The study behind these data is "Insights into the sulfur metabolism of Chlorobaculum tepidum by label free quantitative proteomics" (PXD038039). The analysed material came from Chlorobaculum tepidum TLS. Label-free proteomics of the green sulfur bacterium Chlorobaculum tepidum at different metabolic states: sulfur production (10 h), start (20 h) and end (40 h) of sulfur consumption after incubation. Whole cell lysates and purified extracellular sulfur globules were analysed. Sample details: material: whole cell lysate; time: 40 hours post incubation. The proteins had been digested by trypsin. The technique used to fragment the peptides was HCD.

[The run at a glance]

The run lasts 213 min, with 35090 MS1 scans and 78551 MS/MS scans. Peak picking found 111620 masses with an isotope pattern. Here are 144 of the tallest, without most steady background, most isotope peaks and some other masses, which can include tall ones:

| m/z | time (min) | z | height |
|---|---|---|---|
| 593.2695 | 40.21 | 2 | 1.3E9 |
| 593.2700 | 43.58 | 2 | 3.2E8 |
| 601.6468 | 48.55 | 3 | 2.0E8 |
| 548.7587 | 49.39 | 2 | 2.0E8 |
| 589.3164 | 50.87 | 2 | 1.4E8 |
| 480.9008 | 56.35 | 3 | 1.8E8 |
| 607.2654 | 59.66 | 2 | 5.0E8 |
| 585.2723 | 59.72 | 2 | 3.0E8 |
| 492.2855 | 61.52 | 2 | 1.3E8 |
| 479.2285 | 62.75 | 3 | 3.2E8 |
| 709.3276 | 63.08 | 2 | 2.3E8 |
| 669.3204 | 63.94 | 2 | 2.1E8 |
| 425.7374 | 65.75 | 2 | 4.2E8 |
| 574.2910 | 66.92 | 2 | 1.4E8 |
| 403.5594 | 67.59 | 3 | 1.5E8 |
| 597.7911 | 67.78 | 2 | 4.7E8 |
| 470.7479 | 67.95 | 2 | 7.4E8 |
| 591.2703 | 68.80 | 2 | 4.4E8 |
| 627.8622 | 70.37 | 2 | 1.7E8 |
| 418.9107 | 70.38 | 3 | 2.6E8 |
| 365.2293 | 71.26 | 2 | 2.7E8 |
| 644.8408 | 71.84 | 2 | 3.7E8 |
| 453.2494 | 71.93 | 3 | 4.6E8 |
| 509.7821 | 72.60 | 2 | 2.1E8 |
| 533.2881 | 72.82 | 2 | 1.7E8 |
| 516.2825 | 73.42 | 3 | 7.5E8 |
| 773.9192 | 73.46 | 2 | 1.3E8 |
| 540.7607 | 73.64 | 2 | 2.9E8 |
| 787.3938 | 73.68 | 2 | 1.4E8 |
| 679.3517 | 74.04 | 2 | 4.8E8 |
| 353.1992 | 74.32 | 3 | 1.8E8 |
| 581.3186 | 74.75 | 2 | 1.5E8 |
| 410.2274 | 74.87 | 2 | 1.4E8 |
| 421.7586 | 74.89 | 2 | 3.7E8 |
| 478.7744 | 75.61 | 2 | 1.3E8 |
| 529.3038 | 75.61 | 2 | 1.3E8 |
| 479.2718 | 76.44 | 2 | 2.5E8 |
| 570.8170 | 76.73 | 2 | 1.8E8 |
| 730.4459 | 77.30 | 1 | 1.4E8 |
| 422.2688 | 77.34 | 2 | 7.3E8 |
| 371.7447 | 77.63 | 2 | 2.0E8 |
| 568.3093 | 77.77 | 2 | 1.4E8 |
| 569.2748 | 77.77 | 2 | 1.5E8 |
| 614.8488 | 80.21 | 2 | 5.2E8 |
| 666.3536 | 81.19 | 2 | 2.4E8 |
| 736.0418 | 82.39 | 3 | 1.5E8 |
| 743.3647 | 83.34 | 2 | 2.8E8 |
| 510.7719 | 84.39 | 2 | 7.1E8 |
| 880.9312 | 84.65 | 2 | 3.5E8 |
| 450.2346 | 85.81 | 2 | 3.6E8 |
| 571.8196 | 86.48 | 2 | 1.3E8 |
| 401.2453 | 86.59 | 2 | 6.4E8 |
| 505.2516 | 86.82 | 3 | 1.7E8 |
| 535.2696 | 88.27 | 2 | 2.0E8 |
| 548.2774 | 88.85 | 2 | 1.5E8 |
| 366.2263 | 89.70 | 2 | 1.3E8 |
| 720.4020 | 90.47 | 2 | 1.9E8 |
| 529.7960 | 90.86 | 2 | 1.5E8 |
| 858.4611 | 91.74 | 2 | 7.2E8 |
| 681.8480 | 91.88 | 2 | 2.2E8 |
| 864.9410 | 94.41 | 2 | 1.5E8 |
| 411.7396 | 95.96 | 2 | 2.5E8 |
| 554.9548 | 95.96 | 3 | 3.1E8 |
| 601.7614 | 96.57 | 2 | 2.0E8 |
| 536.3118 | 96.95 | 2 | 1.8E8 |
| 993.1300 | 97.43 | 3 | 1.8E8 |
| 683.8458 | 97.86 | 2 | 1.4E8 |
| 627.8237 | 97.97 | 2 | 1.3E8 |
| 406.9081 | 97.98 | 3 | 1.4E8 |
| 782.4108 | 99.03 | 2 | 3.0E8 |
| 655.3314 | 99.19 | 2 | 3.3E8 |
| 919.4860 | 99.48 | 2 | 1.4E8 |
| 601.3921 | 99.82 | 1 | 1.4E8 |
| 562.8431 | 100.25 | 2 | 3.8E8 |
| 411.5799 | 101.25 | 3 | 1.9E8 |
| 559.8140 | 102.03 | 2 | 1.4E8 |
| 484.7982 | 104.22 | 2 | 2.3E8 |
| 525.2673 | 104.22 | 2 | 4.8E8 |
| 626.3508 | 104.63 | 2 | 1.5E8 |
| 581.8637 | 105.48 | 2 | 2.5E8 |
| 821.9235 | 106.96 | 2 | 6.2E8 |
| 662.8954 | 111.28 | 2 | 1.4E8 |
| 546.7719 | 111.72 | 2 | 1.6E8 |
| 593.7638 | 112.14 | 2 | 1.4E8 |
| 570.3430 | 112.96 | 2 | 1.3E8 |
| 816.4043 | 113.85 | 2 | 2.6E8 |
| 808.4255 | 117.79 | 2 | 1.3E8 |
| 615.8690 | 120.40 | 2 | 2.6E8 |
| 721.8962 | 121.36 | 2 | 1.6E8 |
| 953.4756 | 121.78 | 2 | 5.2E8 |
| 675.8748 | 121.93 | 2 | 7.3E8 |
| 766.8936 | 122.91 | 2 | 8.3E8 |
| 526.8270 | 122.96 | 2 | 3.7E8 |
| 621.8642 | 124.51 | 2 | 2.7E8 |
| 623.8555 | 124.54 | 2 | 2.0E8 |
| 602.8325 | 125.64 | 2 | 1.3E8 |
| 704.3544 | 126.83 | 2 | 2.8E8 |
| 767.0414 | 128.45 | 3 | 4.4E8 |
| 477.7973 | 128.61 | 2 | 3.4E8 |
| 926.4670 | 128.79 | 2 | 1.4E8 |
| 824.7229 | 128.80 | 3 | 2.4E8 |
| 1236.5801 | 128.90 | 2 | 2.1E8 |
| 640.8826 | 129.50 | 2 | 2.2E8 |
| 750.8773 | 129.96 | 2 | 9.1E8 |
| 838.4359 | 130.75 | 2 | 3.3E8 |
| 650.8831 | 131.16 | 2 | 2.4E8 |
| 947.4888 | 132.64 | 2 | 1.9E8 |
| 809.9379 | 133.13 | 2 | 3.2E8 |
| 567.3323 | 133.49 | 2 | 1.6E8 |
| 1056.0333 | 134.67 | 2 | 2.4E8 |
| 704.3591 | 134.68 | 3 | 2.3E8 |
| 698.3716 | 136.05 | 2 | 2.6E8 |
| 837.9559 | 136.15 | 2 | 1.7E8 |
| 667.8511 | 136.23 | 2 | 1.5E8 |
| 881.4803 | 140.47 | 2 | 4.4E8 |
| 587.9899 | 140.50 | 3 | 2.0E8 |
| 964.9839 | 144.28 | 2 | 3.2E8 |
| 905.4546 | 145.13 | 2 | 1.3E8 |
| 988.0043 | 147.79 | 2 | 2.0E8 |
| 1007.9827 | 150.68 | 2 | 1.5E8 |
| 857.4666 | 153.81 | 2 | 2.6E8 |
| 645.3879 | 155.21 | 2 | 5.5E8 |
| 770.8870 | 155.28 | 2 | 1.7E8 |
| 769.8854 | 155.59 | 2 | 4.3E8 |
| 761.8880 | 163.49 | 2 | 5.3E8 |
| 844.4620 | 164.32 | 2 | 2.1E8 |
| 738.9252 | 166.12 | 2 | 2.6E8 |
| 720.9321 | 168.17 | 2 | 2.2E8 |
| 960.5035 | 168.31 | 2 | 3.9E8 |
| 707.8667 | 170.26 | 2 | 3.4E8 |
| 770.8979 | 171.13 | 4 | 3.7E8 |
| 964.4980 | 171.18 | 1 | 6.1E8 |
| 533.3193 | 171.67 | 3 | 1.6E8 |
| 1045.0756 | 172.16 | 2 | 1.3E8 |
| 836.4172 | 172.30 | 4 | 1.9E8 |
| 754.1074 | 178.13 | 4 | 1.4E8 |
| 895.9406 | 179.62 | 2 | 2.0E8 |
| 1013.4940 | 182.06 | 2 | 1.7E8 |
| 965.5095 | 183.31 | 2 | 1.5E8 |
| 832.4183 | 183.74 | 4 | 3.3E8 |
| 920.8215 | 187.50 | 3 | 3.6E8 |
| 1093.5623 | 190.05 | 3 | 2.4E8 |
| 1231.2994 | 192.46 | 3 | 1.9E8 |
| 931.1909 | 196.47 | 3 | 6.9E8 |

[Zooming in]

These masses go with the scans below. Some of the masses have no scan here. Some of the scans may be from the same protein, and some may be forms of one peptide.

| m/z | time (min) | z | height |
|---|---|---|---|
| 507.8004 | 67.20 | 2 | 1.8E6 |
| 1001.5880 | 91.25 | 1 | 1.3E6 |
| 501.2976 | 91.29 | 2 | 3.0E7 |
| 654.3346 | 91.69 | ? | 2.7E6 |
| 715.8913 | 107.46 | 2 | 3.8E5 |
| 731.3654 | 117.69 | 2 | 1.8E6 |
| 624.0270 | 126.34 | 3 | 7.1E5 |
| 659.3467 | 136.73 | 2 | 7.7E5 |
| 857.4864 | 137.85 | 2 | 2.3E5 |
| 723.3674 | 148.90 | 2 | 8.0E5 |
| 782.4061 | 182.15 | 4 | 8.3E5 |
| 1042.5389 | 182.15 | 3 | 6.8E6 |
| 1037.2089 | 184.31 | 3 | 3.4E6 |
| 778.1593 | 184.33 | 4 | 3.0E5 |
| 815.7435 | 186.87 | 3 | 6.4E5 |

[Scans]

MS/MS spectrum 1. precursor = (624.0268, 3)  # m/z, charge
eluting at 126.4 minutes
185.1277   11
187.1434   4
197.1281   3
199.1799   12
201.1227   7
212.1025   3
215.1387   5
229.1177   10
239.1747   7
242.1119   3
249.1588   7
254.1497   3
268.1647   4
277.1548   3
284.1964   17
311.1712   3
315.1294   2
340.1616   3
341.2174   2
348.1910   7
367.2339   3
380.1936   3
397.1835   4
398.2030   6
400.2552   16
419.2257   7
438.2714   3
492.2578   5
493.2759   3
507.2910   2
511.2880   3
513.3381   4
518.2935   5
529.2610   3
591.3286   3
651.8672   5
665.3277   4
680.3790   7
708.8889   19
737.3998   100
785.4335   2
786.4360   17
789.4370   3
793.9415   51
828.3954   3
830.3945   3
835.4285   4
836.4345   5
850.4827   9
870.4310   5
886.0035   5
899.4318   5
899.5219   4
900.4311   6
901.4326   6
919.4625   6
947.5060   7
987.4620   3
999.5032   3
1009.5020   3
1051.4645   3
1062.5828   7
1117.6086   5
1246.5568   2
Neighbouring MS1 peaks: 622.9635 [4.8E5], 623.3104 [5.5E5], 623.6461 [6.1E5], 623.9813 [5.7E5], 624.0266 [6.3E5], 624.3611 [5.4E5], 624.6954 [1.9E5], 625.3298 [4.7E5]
Leading candidate: VAIIGGGPAGLSAAYQLRR - highly likely
Protein: Iron-sulfur cluster-binding protein, gltD family (CT2247, Q8KAB6)
Ion assignments:
185.1277   11 [internal-AI]
187.1434   4 [?]
197.1281   3 [?]
199.1799   12 [?]
201.1227   7 [internal-LS]
212.1025   3 [internal-GGP]
215.1387   5 [?]
229.1177   10 [?]
239.1747   7 [?]
242.1119   3 [?]
249.1588   7 [?]
254.1497   3 [?]
268.1647   4 [?]
277.1548   3 [?]
284.1964   17 [b3]
311.1712   3 [?]
315.1294   2 [?]
340.1616   3 [?]
341.2174   2 [internal-IIGG]
348.1910   7 [?]
367.2339   3 [?]
380.1936   3 [?]
397.1835   4 [?]
398.2030   6 [?]
400.2552   16 [?]
419.2257   7 [?]
438.2714   3 [?]
492.2578   5 [?]
493.2759   3 [?]
507.2910   2 [?]
511.2880   3 [?]
513.3381   4 [?]
518.2935   5 [?]
529.2610   3 [?]
591.3286   3 [?]
651.8672   5 [y12^2+]
665.3277   4 [?]
680.3790   7 [y13^2+]
708.8889   19 [y14^2+]
737.3998   100 [y15^2+]
785.4335   2 [y16-NH3^2+]
786.4360   17 [?]
789.4370   3 [y6-NH3]
793.9415   51 [y16^2+]
828.3954   3 [?]
830.3945   3 [?]
835.4285   4 [?]
836.4345   5 [?]
850.4827   9 [y17^2+]
870.4310   5 [?]
886.0035   5 [y18^2+]
899.4318   5 [?]
899.5219   4 [?]
900.4311   6 [?]
901.4326   6 [?]
919.4625   6 [?]
947.5060   7 [y8-NH3]
987.4620   3 [?]
999.5032   3 [?]
1009.5020   3 [?]
1051.4645   3 [?]
1062.5828   7 [?]
1117.6086   5 [y10-NH3]
1246.5568   2 [?]
Another precursor seems to contribute: LTDAQVGNAVAYM[Oxidation]VGQSK (3+, m/z 623.31): b2 215.1387, y4 419.2257, y5 518.2935, b5 529.2610, y6 665.3277, y7 828.3954, b9 870.4310, y8 899.4318

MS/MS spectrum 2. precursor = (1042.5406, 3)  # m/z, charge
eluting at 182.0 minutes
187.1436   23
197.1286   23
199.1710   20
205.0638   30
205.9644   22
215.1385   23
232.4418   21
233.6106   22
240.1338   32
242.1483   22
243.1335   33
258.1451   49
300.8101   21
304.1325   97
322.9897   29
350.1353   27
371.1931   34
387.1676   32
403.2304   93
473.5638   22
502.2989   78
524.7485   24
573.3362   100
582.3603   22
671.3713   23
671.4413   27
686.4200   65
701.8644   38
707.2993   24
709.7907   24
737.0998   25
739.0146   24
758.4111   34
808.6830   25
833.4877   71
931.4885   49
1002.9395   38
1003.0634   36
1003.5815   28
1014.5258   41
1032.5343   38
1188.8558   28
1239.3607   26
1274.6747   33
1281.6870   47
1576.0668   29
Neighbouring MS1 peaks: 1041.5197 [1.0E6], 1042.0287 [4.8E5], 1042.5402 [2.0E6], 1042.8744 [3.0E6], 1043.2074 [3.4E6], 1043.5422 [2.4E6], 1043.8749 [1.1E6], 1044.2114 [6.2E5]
Leading candidate: M[Oxidation]GVTIGKDITLEQLEAEYDAVFIAVGAQK - almost certain
Protein: Iron-sulfur cluster-binding protein, gltD family (CT2247, Q8KAB6)
Ion assignments:
187.1436   23 [internal-TI-CO]
197.1286   23 [internal-TI-H2O]
199.1710   20 [?]
205.0638   30 [b2]
205.9644   22 [?]
215.1385   23 [internal-TI]
232.4418   21 [?]
233.6106   22 [?]
240.1338   32 [b3-CH4SO]
242.1483   22 [internal-QL]
243.1335   33 [internal-LE]
258.1451   49 [y2-NH3]
300.8101   21 [?]
304.1325   97 [b3]
322.9897   29 [?]
350.1353   27 [internal-YDA]
371.1931   34 [internal-LEQ]
387.1676   32 [b4-H2O]
403.2304   93 [y4]
473.5638   22 [?]
502.2989   78 [y5]
524.7485   24 [?]
573.3362   100 [y6]
582.3603   22 [?]
671.3713   23 [?]
671.4413   27 [?]
686.4200   65 [y7]
701.8644   38 [b13^2+]
707.2993   24 [?]
709.7907   24 [?]
737.0998   25 [?]
739.0146   24 [?]
758.4111   34 [b14^2+]
808.6830   25 [?]
833.4877   71 [y8]
931.4885   49 [b9]
1002.9395   38 [?]
1003.0634   36 [?]
1003.5815   28 [y10]
1014.5258   41 [b10-H2O]
1032.5343   38 [b10]
1188.8558   28 [?]
1239.3607   26 [?]
1274.6747   33 [b12]
1281.6870   47 [y12]
1576.0668   29 [?]

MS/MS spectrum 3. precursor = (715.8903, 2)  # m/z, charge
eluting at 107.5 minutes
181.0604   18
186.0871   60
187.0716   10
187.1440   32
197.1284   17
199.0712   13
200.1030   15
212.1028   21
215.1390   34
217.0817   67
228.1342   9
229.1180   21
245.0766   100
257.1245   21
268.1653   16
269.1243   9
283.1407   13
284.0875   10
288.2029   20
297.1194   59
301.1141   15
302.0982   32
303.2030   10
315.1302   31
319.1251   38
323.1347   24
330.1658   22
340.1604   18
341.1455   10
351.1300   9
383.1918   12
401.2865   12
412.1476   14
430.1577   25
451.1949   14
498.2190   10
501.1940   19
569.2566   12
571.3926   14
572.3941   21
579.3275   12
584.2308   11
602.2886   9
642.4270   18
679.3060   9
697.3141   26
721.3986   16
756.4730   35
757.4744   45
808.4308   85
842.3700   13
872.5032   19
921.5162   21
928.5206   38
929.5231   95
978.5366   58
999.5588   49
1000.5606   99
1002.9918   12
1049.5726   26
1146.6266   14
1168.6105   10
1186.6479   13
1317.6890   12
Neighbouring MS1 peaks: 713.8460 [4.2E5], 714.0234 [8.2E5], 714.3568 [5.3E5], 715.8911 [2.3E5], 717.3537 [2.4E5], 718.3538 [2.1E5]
Leading candidate: IGGGPAGLSAAYQLR - almost certain
Protein: Iron-sulfur cluster-binding protein, gltD family (CT2247, Q8KAB6)
Ion assignments:
181.0604   18 [?]
186.0871   60 [?]
187.0716   10 [?]
187.1440   32 [?]
197.1284   17 [?]
199.0712   13 [?]
200.1030   15 [?]
212.1028   21 [?]
215.1390   34 [?]
217.0817   67 [?]
228.1342   9 [b3]
229.1180   21 [?]
245.0766   100 [?]
257.1245   21 [?]
268.1653   16 [?]
269.1243   9 [?]
283.1407   13 [?]
284.0875   10 [?]
288.2029   20 [y2]
297.1194   59 [?]
301.1141   15 [?]
302.0982   32 [?]
303.2030   10 [?]
315.1302   31 [?]
319.1251   38 [?]
323.1347   24 [?]
330.1658   22 [?]
340.1604   18 [?]
341.1455   10 [?]
351.1300   9 [?]
383.1918   12 [?]
401.2865   12 [?]
412.1476   14 [?]
430.1577   25 [?]
451.1949   14 [?]
498.2190   10 [?]
501.1940   19 [?]
569.2566   12 [?]
571.3926   14 [?]
572.3941   21 [?]
579.3275   12 [y4]
584.2308   11 [?]
602.2886   9 [?]
642.4270   18 [?]
679.3060   9 [?]
697.3141   26 [?]
721.3986   16 [y6]
756.4730   35 [?]
757.4744   45 [?]
808.4308   85 [y7]
842.3700   13 [?]
872.5032   19 [?]
921.5162   21 [y8]
928.5206   38 [?]
929.5231   95 [?]
978.5366   58 [y9]
999.5588   49 [?]
1000.5606   99 [?]
1002.9918   12 [?]
1049.5726   26 [y10]
1146.6266   14 [y11]
1168.6105   10 [?]
1186.6479   13 [?]
1317.6890   12 [y14]

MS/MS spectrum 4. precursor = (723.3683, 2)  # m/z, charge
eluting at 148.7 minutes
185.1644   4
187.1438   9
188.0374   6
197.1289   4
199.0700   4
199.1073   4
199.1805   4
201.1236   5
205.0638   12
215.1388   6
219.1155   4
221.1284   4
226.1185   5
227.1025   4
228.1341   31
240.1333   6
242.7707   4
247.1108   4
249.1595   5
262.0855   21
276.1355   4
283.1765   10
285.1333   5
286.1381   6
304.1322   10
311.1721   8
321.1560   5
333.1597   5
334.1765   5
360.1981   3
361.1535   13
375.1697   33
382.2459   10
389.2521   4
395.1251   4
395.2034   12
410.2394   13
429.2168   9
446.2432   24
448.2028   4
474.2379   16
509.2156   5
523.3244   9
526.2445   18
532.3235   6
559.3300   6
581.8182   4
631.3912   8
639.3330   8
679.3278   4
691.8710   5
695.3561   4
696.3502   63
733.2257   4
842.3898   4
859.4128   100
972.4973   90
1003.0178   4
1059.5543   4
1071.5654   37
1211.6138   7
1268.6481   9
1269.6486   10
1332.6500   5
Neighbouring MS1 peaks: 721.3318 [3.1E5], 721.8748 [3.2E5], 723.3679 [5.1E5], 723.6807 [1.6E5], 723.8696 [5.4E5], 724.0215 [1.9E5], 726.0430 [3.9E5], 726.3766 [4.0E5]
Leading candidate: LGGM[Oxidation]VLYGIMGYR - almost certain
Protein: Iron-sulfur cluster-binding protein, gltD family (CT2247, Q8KAB6)
Ion assignments:
185.1644   4 [?]
187.1438   9 [?]
188.0374   6 [?]
197.1289   4 [?]
199.0700   4 [?]
199.1073   4 [?]
199.1805   4 [?]
201.1236   5 [?]
205.0638   12 [internal-GM[Oxidation]]
215.1388   6 [?]
219.1155   4 [internal-M[Oxidation]V-CO]
221.1284   4 [?]
226.1185   5 [?]
227.1025   4 [?]
228.1341   31 [b3]
240.1333   6 [?]
242.7707   4 [?]
247.1108   4 [internal-M[Oxidation]V]
249.1595   5 [?]
262.0855   21 [internal-GGM[Oxidation]]
276.1355   4 [?]
283.1765   10 [?]
285.1333   5 [?]
286.1381   6 [?]
304.1322   10 [internal-GM[Oxidation]V]
311.1721   8 [b4-CH4SO]
321.1560   5 [y2-NH3]
333.1597   5 [?]
334.1765   5 [internal-LYG]
360.1981   3 [internal-M[Oxidation]VL]
361.1535   13 [internal-GGM[Oxidation]V]
375.1697   33 [b4]
382.2459   10 [?]
389.2521   4 [?]
395.1251   4 [?]
395.2034   12 [y3]
410.2394   13 [b5-CH4SO]
429.2168   9 [?]
446.2432   24 [a5]
448.2028   4 [?]
474.2379   16 [b5]
509.2156   5 [y4-NH3]
523.3244   9 [b6-CH4SO]
526.2445   18 [y4]
532.3235   6 [?]
559.3300   6 [?]
581.8182   4 [?]
631.3912   8 [?]
639.3330   8 [y5]
679.3278   4 [y6-NH3]
691.8710   5 [?]
695.3561   4 [?]
696.3502   63 [y6]
733.2257   4 [?]
842.3898   4 [y7-NH3]
859.4128   100 [y7]
972.4973   90 [y8]
1003.0178   4 [?]
1059.5543   4 [?]
1071.5654   37 [y9]
1211.6138   7 [?]
1268.6481   9 [y12-CH4SO]
1269.6486   10 [y12-CH4SO 13C]
1332.6500   5 [y12]

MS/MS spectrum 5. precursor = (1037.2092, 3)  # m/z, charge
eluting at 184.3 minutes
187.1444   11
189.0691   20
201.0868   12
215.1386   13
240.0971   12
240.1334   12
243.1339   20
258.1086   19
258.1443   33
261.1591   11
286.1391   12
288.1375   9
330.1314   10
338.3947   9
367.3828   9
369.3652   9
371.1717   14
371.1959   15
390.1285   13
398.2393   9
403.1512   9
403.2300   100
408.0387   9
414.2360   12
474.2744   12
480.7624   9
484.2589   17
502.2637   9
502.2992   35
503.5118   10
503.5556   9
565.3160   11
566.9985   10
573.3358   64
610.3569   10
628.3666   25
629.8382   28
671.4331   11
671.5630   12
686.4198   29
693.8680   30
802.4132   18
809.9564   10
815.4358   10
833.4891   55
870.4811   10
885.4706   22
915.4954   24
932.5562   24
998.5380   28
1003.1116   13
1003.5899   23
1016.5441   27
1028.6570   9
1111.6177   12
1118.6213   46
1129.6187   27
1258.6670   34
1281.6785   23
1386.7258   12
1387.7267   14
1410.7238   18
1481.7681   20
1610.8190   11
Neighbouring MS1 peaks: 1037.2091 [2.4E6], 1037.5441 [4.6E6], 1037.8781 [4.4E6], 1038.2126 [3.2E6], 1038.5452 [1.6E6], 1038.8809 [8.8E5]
Relative to scan 2, the neutral mass is about 15.99 Da lighter. The peaks in common include scan 2's y4, y5, y6, y7, y8, y10 and y12. Moved by the same mass: that scan's b2 to 189.0691, b3 to 288.1375, b9 to 915.4954, b10 to 1016.5441, b12 to 1258.6670.
Leading candidate: MGVTIGKDITLEQLEAEYDAVFIAVGAQK - almost certain
Protein: Iron-sulfur cluster-binding protein, gltD family (CT2247, Q8KAB6)
Ion assignments:
187.1444   11 [internal-TI-CO]
189.0691   20 [b2]
201.0868   12 [internal-EA]
215.1386   13 [internal-TI]
240.0971   12 [internal-EQ-H2O]
240.1334   12 [?]
243.1339   20 [internal-LE]
258.1086   19 [internal-EQ]
258.1443   33 [y2-NH3]
261.1591   11 [internal-FI]
286.1391   12 [internal-DAV]
288.1375   9 [b3]
330.1314   10 [internal-EAE]
338.3947   9 [?]
367.3828   9 [?]
369.3652   9 [?]
371.1717   14 [b4-H2O]
371.1959   15 [?]
390.1285   13 [?]
398.2393   9 [?]
403.1512   9 [?]
403.2300   100 [y4]
408.0387   9 [?]
414.2360   12 [internal-IGKD]
474.2744   12 [a5]
480.7624   9 [?]
484.2589   17 [b5-H2O]
502.2637   9 [b5]
502.2992   35 [y5]
503.5118   10 [?]
503.5556   9 [?]
565.3160   11 [b11^2+]
566.9985   10 [?]
573.3358   64 [y6]
610.3569   10 [?]
628.3666   25 [?]
629.8382   28 [b12^2+]
671.4331   11 [?]
671.5630   12 [?]
686.4198   29 [y7]
693.8680   30 [b13^2+]
802.4132   18 [b8]
809.9564   10 [?]
815.4358   10 [?]
833.4891   55 [y8]
870.4811   10 [?]
885.4706   22 [?]
915.4954   24 [b9]
932.5562   24 [y9]
998.5380   28 [b10-H2O]
1003.1116   13 [?]
1003.5899   23 [y10]
1016.5441   27 [b10]
1028.6570   9 [?]
1111.6177   12 [b11-H2O]
1118.6213   46 [y11]
1129.6187   27 [b11]
1258.6670   34 [b12]
1281.6785   23 [y12]
1386.7258   12 [b13]
1387.7267   14 [b13 13C]
1410.7238   18 [y13]
1481.7681   20 [y14]
1610.8190   11 [y15]

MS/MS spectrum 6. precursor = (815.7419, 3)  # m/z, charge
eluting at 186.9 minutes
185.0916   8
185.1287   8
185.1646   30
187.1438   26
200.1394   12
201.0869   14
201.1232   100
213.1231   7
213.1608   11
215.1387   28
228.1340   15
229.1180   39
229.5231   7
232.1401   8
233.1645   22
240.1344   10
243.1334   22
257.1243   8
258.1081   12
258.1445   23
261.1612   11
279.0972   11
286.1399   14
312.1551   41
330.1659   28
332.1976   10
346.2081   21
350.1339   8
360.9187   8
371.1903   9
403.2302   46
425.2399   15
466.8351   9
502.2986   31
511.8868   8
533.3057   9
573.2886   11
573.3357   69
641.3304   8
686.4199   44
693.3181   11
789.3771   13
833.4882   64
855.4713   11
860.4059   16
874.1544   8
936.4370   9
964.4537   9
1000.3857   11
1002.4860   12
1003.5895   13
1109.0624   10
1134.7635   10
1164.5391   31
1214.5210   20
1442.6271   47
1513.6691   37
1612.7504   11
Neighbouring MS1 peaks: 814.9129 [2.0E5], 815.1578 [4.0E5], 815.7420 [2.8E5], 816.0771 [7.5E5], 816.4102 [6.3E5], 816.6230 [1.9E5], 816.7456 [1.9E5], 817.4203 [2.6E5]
Compared with scan 5, this peptide measures about 664.40 Da lighter. Shared peaks include that scan's y4, y5, y6, y7, y8 and y10.
Leading candidate: DITLEQLEAEYDAVFIAVGAQK with a sodium ion in place of a proton (+21.982 Da) (unlocalised) - highly likely
Protein: Iron-sulfur cluster-binding protein, gltD family (CT2247, Q8KAB6)
Ion assignments:
185.0916   8 [?]
185.1287   8 [internal-IA]
185.1646   30 [?]
187.1438   26 [internal-IT-CO]
200.1394   12 [?]
201.0869   14 [internal-EA]
201.1232   100 [a2]
213.1231   7 [?]
213.1608   11 [?]
215.1387   28 [internal-IT]
228.1340   15 [internal-AVG]
229.1180   39 [b2]
229.5231   7 [?]
232.1401   8 [?]
233.1645   22 [internal-FI-CO]
240.1344   10 [?]
243.1334   22 [internal-LE]
257.1243   8 [internal-GAQ]
258.1081   12 [?]
258.1445   23 [y2-NH3]
261.1612   11 [internal-FI]
279.0972   11 [internal-YD]
286.1399   14 [internal-DAV]
312.1551   41 [b3-H2O]
330.1659   28 [b3]
332.1976   10 [internal-FIA]
346.2081   21 [y3]
350.1339   8 [internal-YDA]
360.9187   8 [?]
371.1903   9 [internal-QLE]
403.2302   46 [y4]
425.2399   15 [b4-H2O]
466.8351   9 [?]
502.2986   31 [y5]
511.8868   8 [?]
533.3057   9 [?]
573.2886   11 [?]
573.3357   69 [y6]
641.3304   8 [?]
686.4199   44 [y7]
693.3181   11 [?]
789.3771   13 [?]
833.4882   64 [y8]
855.4713   11 [?]
860.4059   16 [?]
874.1544   8 [?]
936.4370   9 [?]
964.4537   9 [b8]
1000.3857   11 [?]
1002.4860   12 [?]
1003.5895   13 [y10]
1109.0624   10 [y20^2+]
1134.7635   10 [?]
1164.5391   31 [b10]
1214.5210   20 [?]
1442.6271   47 [b12]
1513.6691   37 [b13]
1612.7504   11 [?]

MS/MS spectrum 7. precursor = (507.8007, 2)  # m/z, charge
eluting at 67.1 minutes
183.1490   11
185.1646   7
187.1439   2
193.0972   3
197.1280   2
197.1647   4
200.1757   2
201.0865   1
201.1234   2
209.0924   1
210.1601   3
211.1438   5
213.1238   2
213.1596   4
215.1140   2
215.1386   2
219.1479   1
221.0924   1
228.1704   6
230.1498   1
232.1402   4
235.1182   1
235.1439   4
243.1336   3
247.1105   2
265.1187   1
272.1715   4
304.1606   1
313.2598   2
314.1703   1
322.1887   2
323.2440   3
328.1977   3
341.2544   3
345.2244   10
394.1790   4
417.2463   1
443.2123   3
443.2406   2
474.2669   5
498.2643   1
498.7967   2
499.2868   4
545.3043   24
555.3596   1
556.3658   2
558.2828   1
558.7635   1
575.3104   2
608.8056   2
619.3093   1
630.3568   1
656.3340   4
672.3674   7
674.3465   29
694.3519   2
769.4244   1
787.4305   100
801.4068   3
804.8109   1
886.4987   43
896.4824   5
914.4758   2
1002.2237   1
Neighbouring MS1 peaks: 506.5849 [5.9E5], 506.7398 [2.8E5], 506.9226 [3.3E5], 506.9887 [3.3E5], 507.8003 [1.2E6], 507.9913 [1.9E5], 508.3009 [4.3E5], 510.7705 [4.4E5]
Leading candidate: KVLEAEIGR - almost certain
Protein: Iron-sulfur cluster-binding protein, gltD family (CT2247, Q8KAB6)
Ion assignments:
183.1490   11 [?]
185.1646   7 [?]
187.1439   2 [?]
193.0972   3 [?]
197.1280   2 [?]
197.1647   4 [?]
200.1757   2 [a2]
201.0865   1 [internal-EA]
201.1234   2 [?]
209.0924   1 [?]
210.1601   3 [b2-H2O]
211.1438   5 [b2-NH3]
213.1238   2 [?]
213.1596   4 [?]
215.1140   2 [y2-NH3]
215.1386   2 [internal-LE-CO]
219.1479   1 [?]
221.0924   1 [?]
228.1704   6 [b2]
230.1498   1 [?]
232.1402   4 [y2]
235.1182   1 [?]
235.1439   4 [?]
243.1336   3 [internal-LE]
247.1105   2 [?]
265.1187   1 [?]
272.1715   4 [?]
304.1606   1 [?]
313.2598   2 [a3]
314.1703   1 [internal-LEA]
322.1887   2 [?]
323.2440   3 [b3-H2O]
328.1977   3 [y3-NH3]
341.2544   3 [b3]
345.2244   10 [y3]
394.1790   4 [?]
417.2463   1 [?]
443.2123   3 [internal-LEAE]
443.2406   2 [?]
474.2669   5 [y4]
498.2643   1 [?]
498.7967   2 [parent-H2O^2+]
499.2868   4 [parent-NH3^2+]
545.3043   24 [y5]
555.3596   1 [?]
556.3658   2 [?]
558.2828   1 [?]
558.7635   1 [?]
575.3104   2 [?]
608.8056   2 [?]
619.3093   1 [?]
630.3568   1 [?]
656.3340   4 [y6-H2O]
672.3674   7 [?]
674.3465   29 [y6]
694.3519   2 [?]
769.4244   1 [y7-H2O]
787.4305   100 [y7]
801.4068   3 [?]
804.8109   1 [?]
886.4987   43 [y8]
896.4824   5 [?]
914.4758   2 [?]
1002.2237   1 [?]
Another precursor seems to contribute: LVEPGTIER (2+, m/z 507.28): b2 213.1596, y2 304.1606, y3 417.2463, y5 575.3104, y6 672.3674, y7 801.4068

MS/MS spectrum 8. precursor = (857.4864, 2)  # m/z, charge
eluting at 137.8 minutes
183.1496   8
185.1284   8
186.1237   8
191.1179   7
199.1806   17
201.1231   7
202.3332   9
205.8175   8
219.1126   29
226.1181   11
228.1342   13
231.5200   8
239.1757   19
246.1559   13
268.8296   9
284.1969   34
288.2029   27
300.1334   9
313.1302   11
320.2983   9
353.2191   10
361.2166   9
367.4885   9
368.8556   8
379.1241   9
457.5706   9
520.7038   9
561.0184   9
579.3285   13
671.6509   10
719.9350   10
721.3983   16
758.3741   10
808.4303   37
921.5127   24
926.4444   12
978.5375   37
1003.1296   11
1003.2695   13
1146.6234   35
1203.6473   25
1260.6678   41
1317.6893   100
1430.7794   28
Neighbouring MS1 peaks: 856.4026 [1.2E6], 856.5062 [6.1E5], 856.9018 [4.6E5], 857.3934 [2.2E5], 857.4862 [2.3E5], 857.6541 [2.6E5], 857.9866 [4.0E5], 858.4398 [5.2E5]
Relative to scan 3, the neutral mass is about 283.19 Da heavier. The peaks in common include that scan's y2, y4, y6, y7, y8, y9, y11 and y14.
Leading candidate: VAIIGGGPAGLSAAYQLR - almost certain
Protein: Iron-sulfur cluster-binding protein, gltD family (CT2247, Q8KAB6)
Ion assignments:
183.1496   8 [?]
185.1284   8 [internal-AI]
186.1237   8 [?]
191.1179   7 [?]
199.1806   17 [?]
201.1231   7 [internal-LS]
202.3332   9 [?]
205.8175   8 [?]
219.1126   29 [?]
226.1181   11 [internal-GPA]
228.1342   13 [internal-IGG]
231.5200   8 [?]
239.1757   19 [?]
246.1559   13 [?]
268.8296   9 [?]
284.1969   34 [b3]
288.2029   27 [y2]
300.1334   9 [?]
313.1302   11 [?]
320.2983   9 [?]
353.2191   10 [?]
361.2166   9 [?]
367.4885   9 [?]
368.8556   8 [?]
379.1241   9 [?]
457.5706   9 [?]
520.7038   9 [?]
561.0184   9 [?]
579.3285   13 [y4]
671.6509   10 [?]
719.9350   10 [?]
721.3983   16 [y6]
758.3741   10 [?]
808.4303   37 [y7]
921.5127   24 [y8]
926.4444   12 [?]
978.5375   37 [y9]
1003.1296   11 [?]
1003.2695   13 [?]
1146.6234   35 [y11]
1203.6473   25 [y12]
1260.6678   41 [y13]
1317.6893   100 [y14]
1430.7794   28 [y15]

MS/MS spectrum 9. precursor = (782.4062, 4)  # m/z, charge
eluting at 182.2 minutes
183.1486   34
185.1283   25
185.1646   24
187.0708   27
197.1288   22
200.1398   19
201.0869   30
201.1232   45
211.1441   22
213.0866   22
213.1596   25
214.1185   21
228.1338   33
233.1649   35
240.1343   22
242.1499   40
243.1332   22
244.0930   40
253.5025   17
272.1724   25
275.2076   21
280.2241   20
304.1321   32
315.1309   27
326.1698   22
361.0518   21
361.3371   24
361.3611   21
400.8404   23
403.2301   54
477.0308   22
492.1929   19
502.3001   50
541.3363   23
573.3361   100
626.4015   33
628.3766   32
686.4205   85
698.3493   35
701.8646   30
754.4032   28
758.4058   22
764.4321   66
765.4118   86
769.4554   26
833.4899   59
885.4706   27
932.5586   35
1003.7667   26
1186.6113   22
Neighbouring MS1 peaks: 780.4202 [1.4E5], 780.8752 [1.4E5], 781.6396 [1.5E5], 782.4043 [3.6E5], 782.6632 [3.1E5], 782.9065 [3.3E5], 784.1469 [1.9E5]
Leading candidate: M[Oxidation]GVTIGKDITLEQLEAEYDAVFIAVGAQK with an M+1 precursor - highly likely
Protein: Iron-sulfur cluster-binding protein, gltD family (CT2247, Q8KAB6)
Ion assignments:
183.1486   34 [?]
185.1283   25 [?]
185.1646   24 [?]
187.0708   27 [?]
197.1288   22 [?]
200.1398   19 [?]
201.0869   30 [?]
201.1232   45 [?]
211.1441   22 [?]
213.0866   22 [?]
213.1596   25 [?]
214.1185   21 [?]
228.1338   33 [internal-AVG]
233.1649   35 [?]
240.1343   22 [b3-CH4SO]
242.1499   40 [?]
243.1332   22 [?]
244.0930   40 [?]
253.5025   17 [?]
272.1724   25 [?]
275.2076   21 [?]
280.2241   20 [?]
304.1321   32 [b3]
315.1309   27 [?]
326.1698   22 [?]
361.0518   21 [?]
361.3371   24 [?]
361.3611   21 [?]
400.8404   23 [?]
403.2301   54 [y4]
477.0308   22 [?]
492.1929   19 [?]
502.3001   50 [y5]
541.3363   23 [?]
573.3361   100 [y6]
626.4015   33 [?]
628.3766   32 [?]
686.4205   85 [y7]
698.3493   35 [?]
701.8646   30 [b13^2+]
754.4032   28 [?]
758.4058   22 [b14^2+]
764.4321   66 [?]
765.4118   86 [?]
769.4554   26 [?]
833.4899   59 [y8]
885.4706   27 [?]
932.5586   35 [y9]
1003.7667   26 [?]
1186.6113   22 [?]

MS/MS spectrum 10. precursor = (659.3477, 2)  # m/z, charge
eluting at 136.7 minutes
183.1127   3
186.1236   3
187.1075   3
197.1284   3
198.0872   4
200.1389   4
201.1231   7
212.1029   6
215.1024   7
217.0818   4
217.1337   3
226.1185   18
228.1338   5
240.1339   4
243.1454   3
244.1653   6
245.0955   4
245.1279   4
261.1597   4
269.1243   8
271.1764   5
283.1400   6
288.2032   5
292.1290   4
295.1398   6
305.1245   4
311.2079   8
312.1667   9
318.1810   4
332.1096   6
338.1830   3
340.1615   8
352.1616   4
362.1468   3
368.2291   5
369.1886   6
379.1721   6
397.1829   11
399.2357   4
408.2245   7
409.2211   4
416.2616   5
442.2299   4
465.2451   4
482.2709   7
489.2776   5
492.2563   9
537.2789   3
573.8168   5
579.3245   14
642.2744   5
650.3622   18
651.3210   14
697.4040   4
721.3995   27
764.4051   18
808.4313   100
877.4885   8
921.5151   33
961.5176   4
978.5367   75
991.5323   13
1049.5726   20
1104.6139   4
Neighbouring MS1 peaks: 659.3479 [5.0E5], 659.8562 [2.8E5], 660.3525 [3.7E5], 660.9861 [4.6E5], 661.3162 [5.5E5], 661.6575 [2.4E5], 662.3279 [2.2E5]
Relative to scan 3, the neutral mass is about 113.09 Da lighter. The peaks in common include that scan's y2, y4, y6, y7, y8, y9 and y10.
Leading candidate: GGGPAGLSAAYQLR - almost certain
Protein: Iron-sulfur cluster-binding protein, gltD family (CT2247, Q8KAB6)
Ion assignments:
183.1127   3 [internal-LS-H2O]
186.1236   3 [?]
187.1075   3 [?]
197.1284   3 [?]
198.0872   4 [?]
200.1389   4 [?]
201.1231   7 [internal-LS]
212.1029   6 [internal-GGP]
215.1024   7 [?]
217.0818   4 [?]
217.1337   3 [?]
226.1185   18 [internal-GPA]
228.1338   5 [?]
240.1339   4 [?]
243.1454   3 [?]
244.1653   6 [?]
245.0955   4 [?]
245.1279   4 [?]
261.1597   4 [?]
269.1243   8 [b4]
271.1764   5 [y2-NH3]
283.1400   6 [internal-GGPA]
288.2032   5 [y2]
292.1290   4 [internal-YQ]
295.1398   6 [?]
305.1245   4 [?]
311.2079   8 [?]
312.1667   9 [a5]
318.1810   4 [?]
332.1096   6 [?]
338.1830   3 [?]
340.1615   8 [b5]
352.1616   4 [?]
362.1468   3 [?]
368.2291   5 [?]
369.1886   6 [a6]
379.1721   6 [b6-H2O]
397.1829   11 [b6]
399.2357   4 [y3-NH3]
408.2245   7 [?]
409.2211   4 [?]
416.2616   5 [y3]
442.2299   4 [?]
465.2451   4 [?]
482.2709   7 [?]
489.2776   5 [?]
492.2563   9 [b7-H2O]
537.2789   3 [?]
573.8168   5 [y11^2+]
579.3245   14 [y4]
642.2744   5 [?]
650.3622   18 [y5]
651.3210   14 [?]
697.4040   4 [?]
721.3995   27 [y6]
764.4051   18 [?]
808.4313   100 [y7]
877.4885   8 [?]
921.5151   33 [y8]
961.5176   4 [y9-NH3]
978.5367   75 [y9]
991.5323   13 [?]
1049.5726   20 [y10]
1104.6139   4 [?]

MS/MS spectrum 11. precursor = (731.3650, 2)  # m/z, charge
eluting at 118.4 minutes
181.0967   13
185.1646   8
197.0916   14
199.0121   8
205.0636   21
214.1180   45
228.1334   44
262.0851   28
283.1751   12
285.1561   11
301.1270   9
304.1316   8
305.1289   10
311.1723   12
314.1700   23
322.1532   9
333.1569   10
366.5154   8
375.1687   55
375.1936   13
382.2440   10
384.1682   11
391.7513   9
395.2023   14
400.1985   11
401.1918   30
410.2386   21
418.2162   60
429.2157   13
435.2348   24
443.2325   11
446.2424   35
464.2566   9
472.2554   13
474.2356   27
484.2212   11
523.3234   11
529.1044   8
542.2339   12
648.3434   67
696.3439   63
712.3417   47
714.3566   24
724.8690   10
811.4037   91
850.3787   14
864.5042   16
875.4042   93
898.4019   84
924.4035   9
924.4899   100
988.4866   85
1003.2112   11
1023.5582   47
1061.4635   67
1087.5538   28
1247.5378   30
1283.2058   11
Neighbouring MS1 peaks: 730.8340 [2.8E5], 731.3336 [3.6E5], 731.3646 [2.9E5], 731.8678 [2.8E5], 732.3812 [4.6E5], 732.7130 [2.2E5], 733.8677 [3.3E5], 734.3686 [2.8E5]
Against scan 4, the neutral mass is about 15.99 Da heavier. Recurring here: scan 4's b3, b4, b5 and y3. Moved by the same mass: scan 4's y4 to 542.2339, y6 to 712.3417, y7 to 875.4042, y8 to 988.4866, y9 to 1087.5538.
Leading candidate: LGGM[Oxidation]VLYGIM[Oxidation]GYR - almost certain
Protein: Iron-sulfur cluster-binding protein, gltD family (CT2247, Q8KAB6)
Ion assignments:
181.0967   13 [?]
185.1646   8 [?]
197.0916   14 [?]
199.0121   8 [?]
205.0636   21 [?]
214.1180   45 [?]
228.1334   44 [b3]
262.0851   28 [internal-GGM[Oxidation]]
283.1751   12 [?]
285.1561   11 [?]
301.1270   9 [?]
304.1316   8 [internal-GM[Oxidation]V]
305.1289   10 [?]
311.1723   12 [b4-CH4SO]
314.1700   23 [?]
322.1532   9 [?]
333.1569   10 [?]
366.5154   8 [?]
375.1687   55 [b4]
375.1936   13 [?]
382.2440   10 [?]
384.1682   11 [?]
391.7513   9 [?]
395.2023   14 [y3]
400.1985   11 [?]
401.1918   30 [?]
410.2386   21 [b5-CH4SO]
418.2162   60 [?]
429.2157   13 [?]
435.2348   24 [?]
443.2325   11 [?]
446.2424   35 [a5]
464.2566   9 [?]
472.2554   13 [?]
474.2356   27 [b5]
484.2212   11 [?]
523.3234   11 [b6-CH4SO]
529.1044   8 [?]
542.2339   12 [y4]
648.3434   67 [y6-CH4SO]
696.3439   63 [?]
712.3417   47 [y6]
714.3566   24 [?]
724.8690   10 [?]
811.4037   91 [y7-CH4SO]
850.3787   14 [?]
864.5042   16 [?]
875.4042   93 [y7]
898.4019   84 [?]
924.4035   9 [?]
924.4899   100 [y8-CH4SO]
988.4866   85 [y8]
1003.2112   11 [?]
1023.5582   47 [y9-CH4SO]
1061.4635   67 [?]
1087.5538   28 [y9]
1247.5378   30 [?]
1283.2058   11 [?]
Another precursor seems to contribute: VNWYSDGGFPYR (2+, m/z 730.83): b2 214.1180, b3 400.1985, y3 435.2348, y6 696.3439, y8 898.4019, y9 1061.4635, y10 1247.5378

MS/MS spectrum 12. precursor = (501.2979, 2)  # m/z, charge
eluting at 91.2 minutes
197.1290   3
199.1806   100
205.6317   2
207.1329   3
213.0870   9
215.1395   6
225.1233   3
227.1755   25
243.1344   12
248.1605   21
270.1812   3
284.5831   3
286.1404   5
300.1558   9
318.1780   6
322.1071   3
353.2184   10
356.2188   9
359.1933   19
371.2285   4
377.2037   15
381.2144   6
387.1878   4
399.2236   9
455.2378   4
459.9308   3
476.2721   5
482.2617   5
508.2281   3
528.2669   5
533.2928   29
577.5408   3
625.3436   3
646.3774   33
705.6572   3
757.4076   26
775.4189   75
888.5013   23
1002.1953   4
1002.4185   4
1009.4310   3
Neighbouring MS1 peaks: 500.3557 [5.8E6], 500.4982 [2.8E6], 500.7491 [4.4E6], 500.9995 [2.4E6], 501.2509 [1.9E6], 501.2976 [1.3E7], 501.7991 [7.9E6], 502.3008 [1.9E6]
Leading candidate: IIELGVETK - almost certain
Protein: Iron-sulfur cluster-binding protein, gltD family (CT2247, Q8KAB6)
Ion assignments:
197.1290   3 [?]
199.1806   100 [a2]
205.6317   2 [?]
207.1329   3 [?]
213.0870   9 [?]
215.1395   6 [internal-IE-CO]
225.1233   3 [internal-IE-H2O]
227.1755   25 [b2]
243.1344   12 [internal-IE]
248.1605   21 [y2]
270.1812   3 [internal-LGV]
284.5831   3 [?]
286.1404   5 [internal-GVE]
300.1558   9 [internal-ELG]
318.1780   6 [?]
322.1071   3 [?]
353.2184   10 [?]
356.2188   9 [b3]
359.1933   19 [y3-H2O]
371.2285   4 [?]
377.2037   15 [y3]
381.2144   6 [?]
387.1878   4 [internal-GVET]
399.2236   9 [internal-ELGV]
455.2378   4 [?]
459.9308   3 [?]
476.2721   5 [y4]
482.2617   5 [?]
508.2281   3 [?]
528.2669   5 [?]
533.2928   29 [y5]
577.5408   3 [?]
625.3436   3 [?]
646.3774   33 [y6]
705.6572   3 [?]
757.4076   26 [y7-H2O]
775.4189   75 [y7]
888.5013   23 [y8]
1002.1953   4 [?]
1002.4185   4 [?]
1009.4310   3 [?]

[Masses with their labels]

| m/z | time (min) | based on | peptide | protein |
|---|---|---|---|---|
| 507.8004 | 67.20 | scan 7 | KVLEAEIGR | Iron-sulfur cluster-binding protein, gltD family (Q8KAB6) |
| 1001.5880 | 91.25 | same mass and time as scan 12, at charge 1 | IIELGVETK | Iron-sulfur cluster-binding protein, gltD family (Q8KAB6) |
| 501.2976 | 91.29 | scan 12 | IIELGVETK | Iron-sulfur cluster-binding protein, gltD family (Q8KAB6) |
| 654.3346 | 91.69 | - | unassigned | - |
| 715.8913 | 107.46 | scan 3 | IGGGPAGLSAAYQLR | Iron-sulfur cluster-binding protein, gltD family (Q8KAB6) |
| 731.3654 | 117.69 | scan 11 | LGGM[Oxidation]VLYGIM[Oxidation]GYR | Iron-sulfur cluster-binding protein, gltD family (Q8KAB6) |
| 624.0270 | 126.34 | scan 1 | VAIIGGGPAGLSAAYQLRR | Iron-sulfur cluster-binding protein, gltD family (Q8KAB6) |
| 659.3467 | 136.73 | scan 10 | GGGPAGLSAAYQLR | Iron-sulfur cluster-binding protein, gltD family (Q8KAB6) |
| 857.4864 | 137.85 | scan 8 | VAIIGGGPAGLSAAYQLR | Iron-sulfur cluster-binding protein, gltD family (Q8KAB6) |
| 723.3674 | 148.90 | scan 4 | LGGM[Oxidation]VLYGIMGYR | Iron-sulfur cluster-binding protein, gltD family (Q8KAB6) |
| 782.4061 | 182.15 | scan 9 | M[Oxidation]GVTIGKDITLEQLEAEYDAVFIAVGAQK with an M+1 precursor | Iron-sulfur cluster-binding protein, gltD family (Q8KAB6) |
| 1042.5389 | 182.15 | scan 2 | M[Oxidation]GVTIGKDITLEQLEAEYDAVFIAVGAQK | Iron-sulfur cluster-binding protein, gltD family (Q8KAB6) |
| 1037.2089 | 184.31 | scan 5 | MGVTIGKDITLEQLEAEYDAVFIAVGAQK | Iron-sulfur cluster-binding protein, gltD family (Q8KAB6) |
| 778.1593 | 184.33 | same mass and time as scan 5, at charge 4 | MGVTIGKDITLEQLEAEYDAVFIAVGAQK | Iron-sulfur cluster-binding protein, gltD family (Q8KAB6) |
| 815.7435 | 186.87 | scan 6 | DITLEQLEAEYDAVFIAVGAQK plus a sodium ion in place of a proton (+21.982 Da), site not determined | Iron-sulfur cluster-binding protein, gltD family (Q8KAB6) |

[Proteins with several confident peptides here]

- Scans 1, 2, 3, 4, 5, 6, 7, 8, 9, 10, 11 and 12: 9 peptides of Iron-sulfur cluster-binding protein, gltD family (CT2247, Q8KAB6). These scans cover residues 145-163, 177-189 and 193-239 of its 577 residues.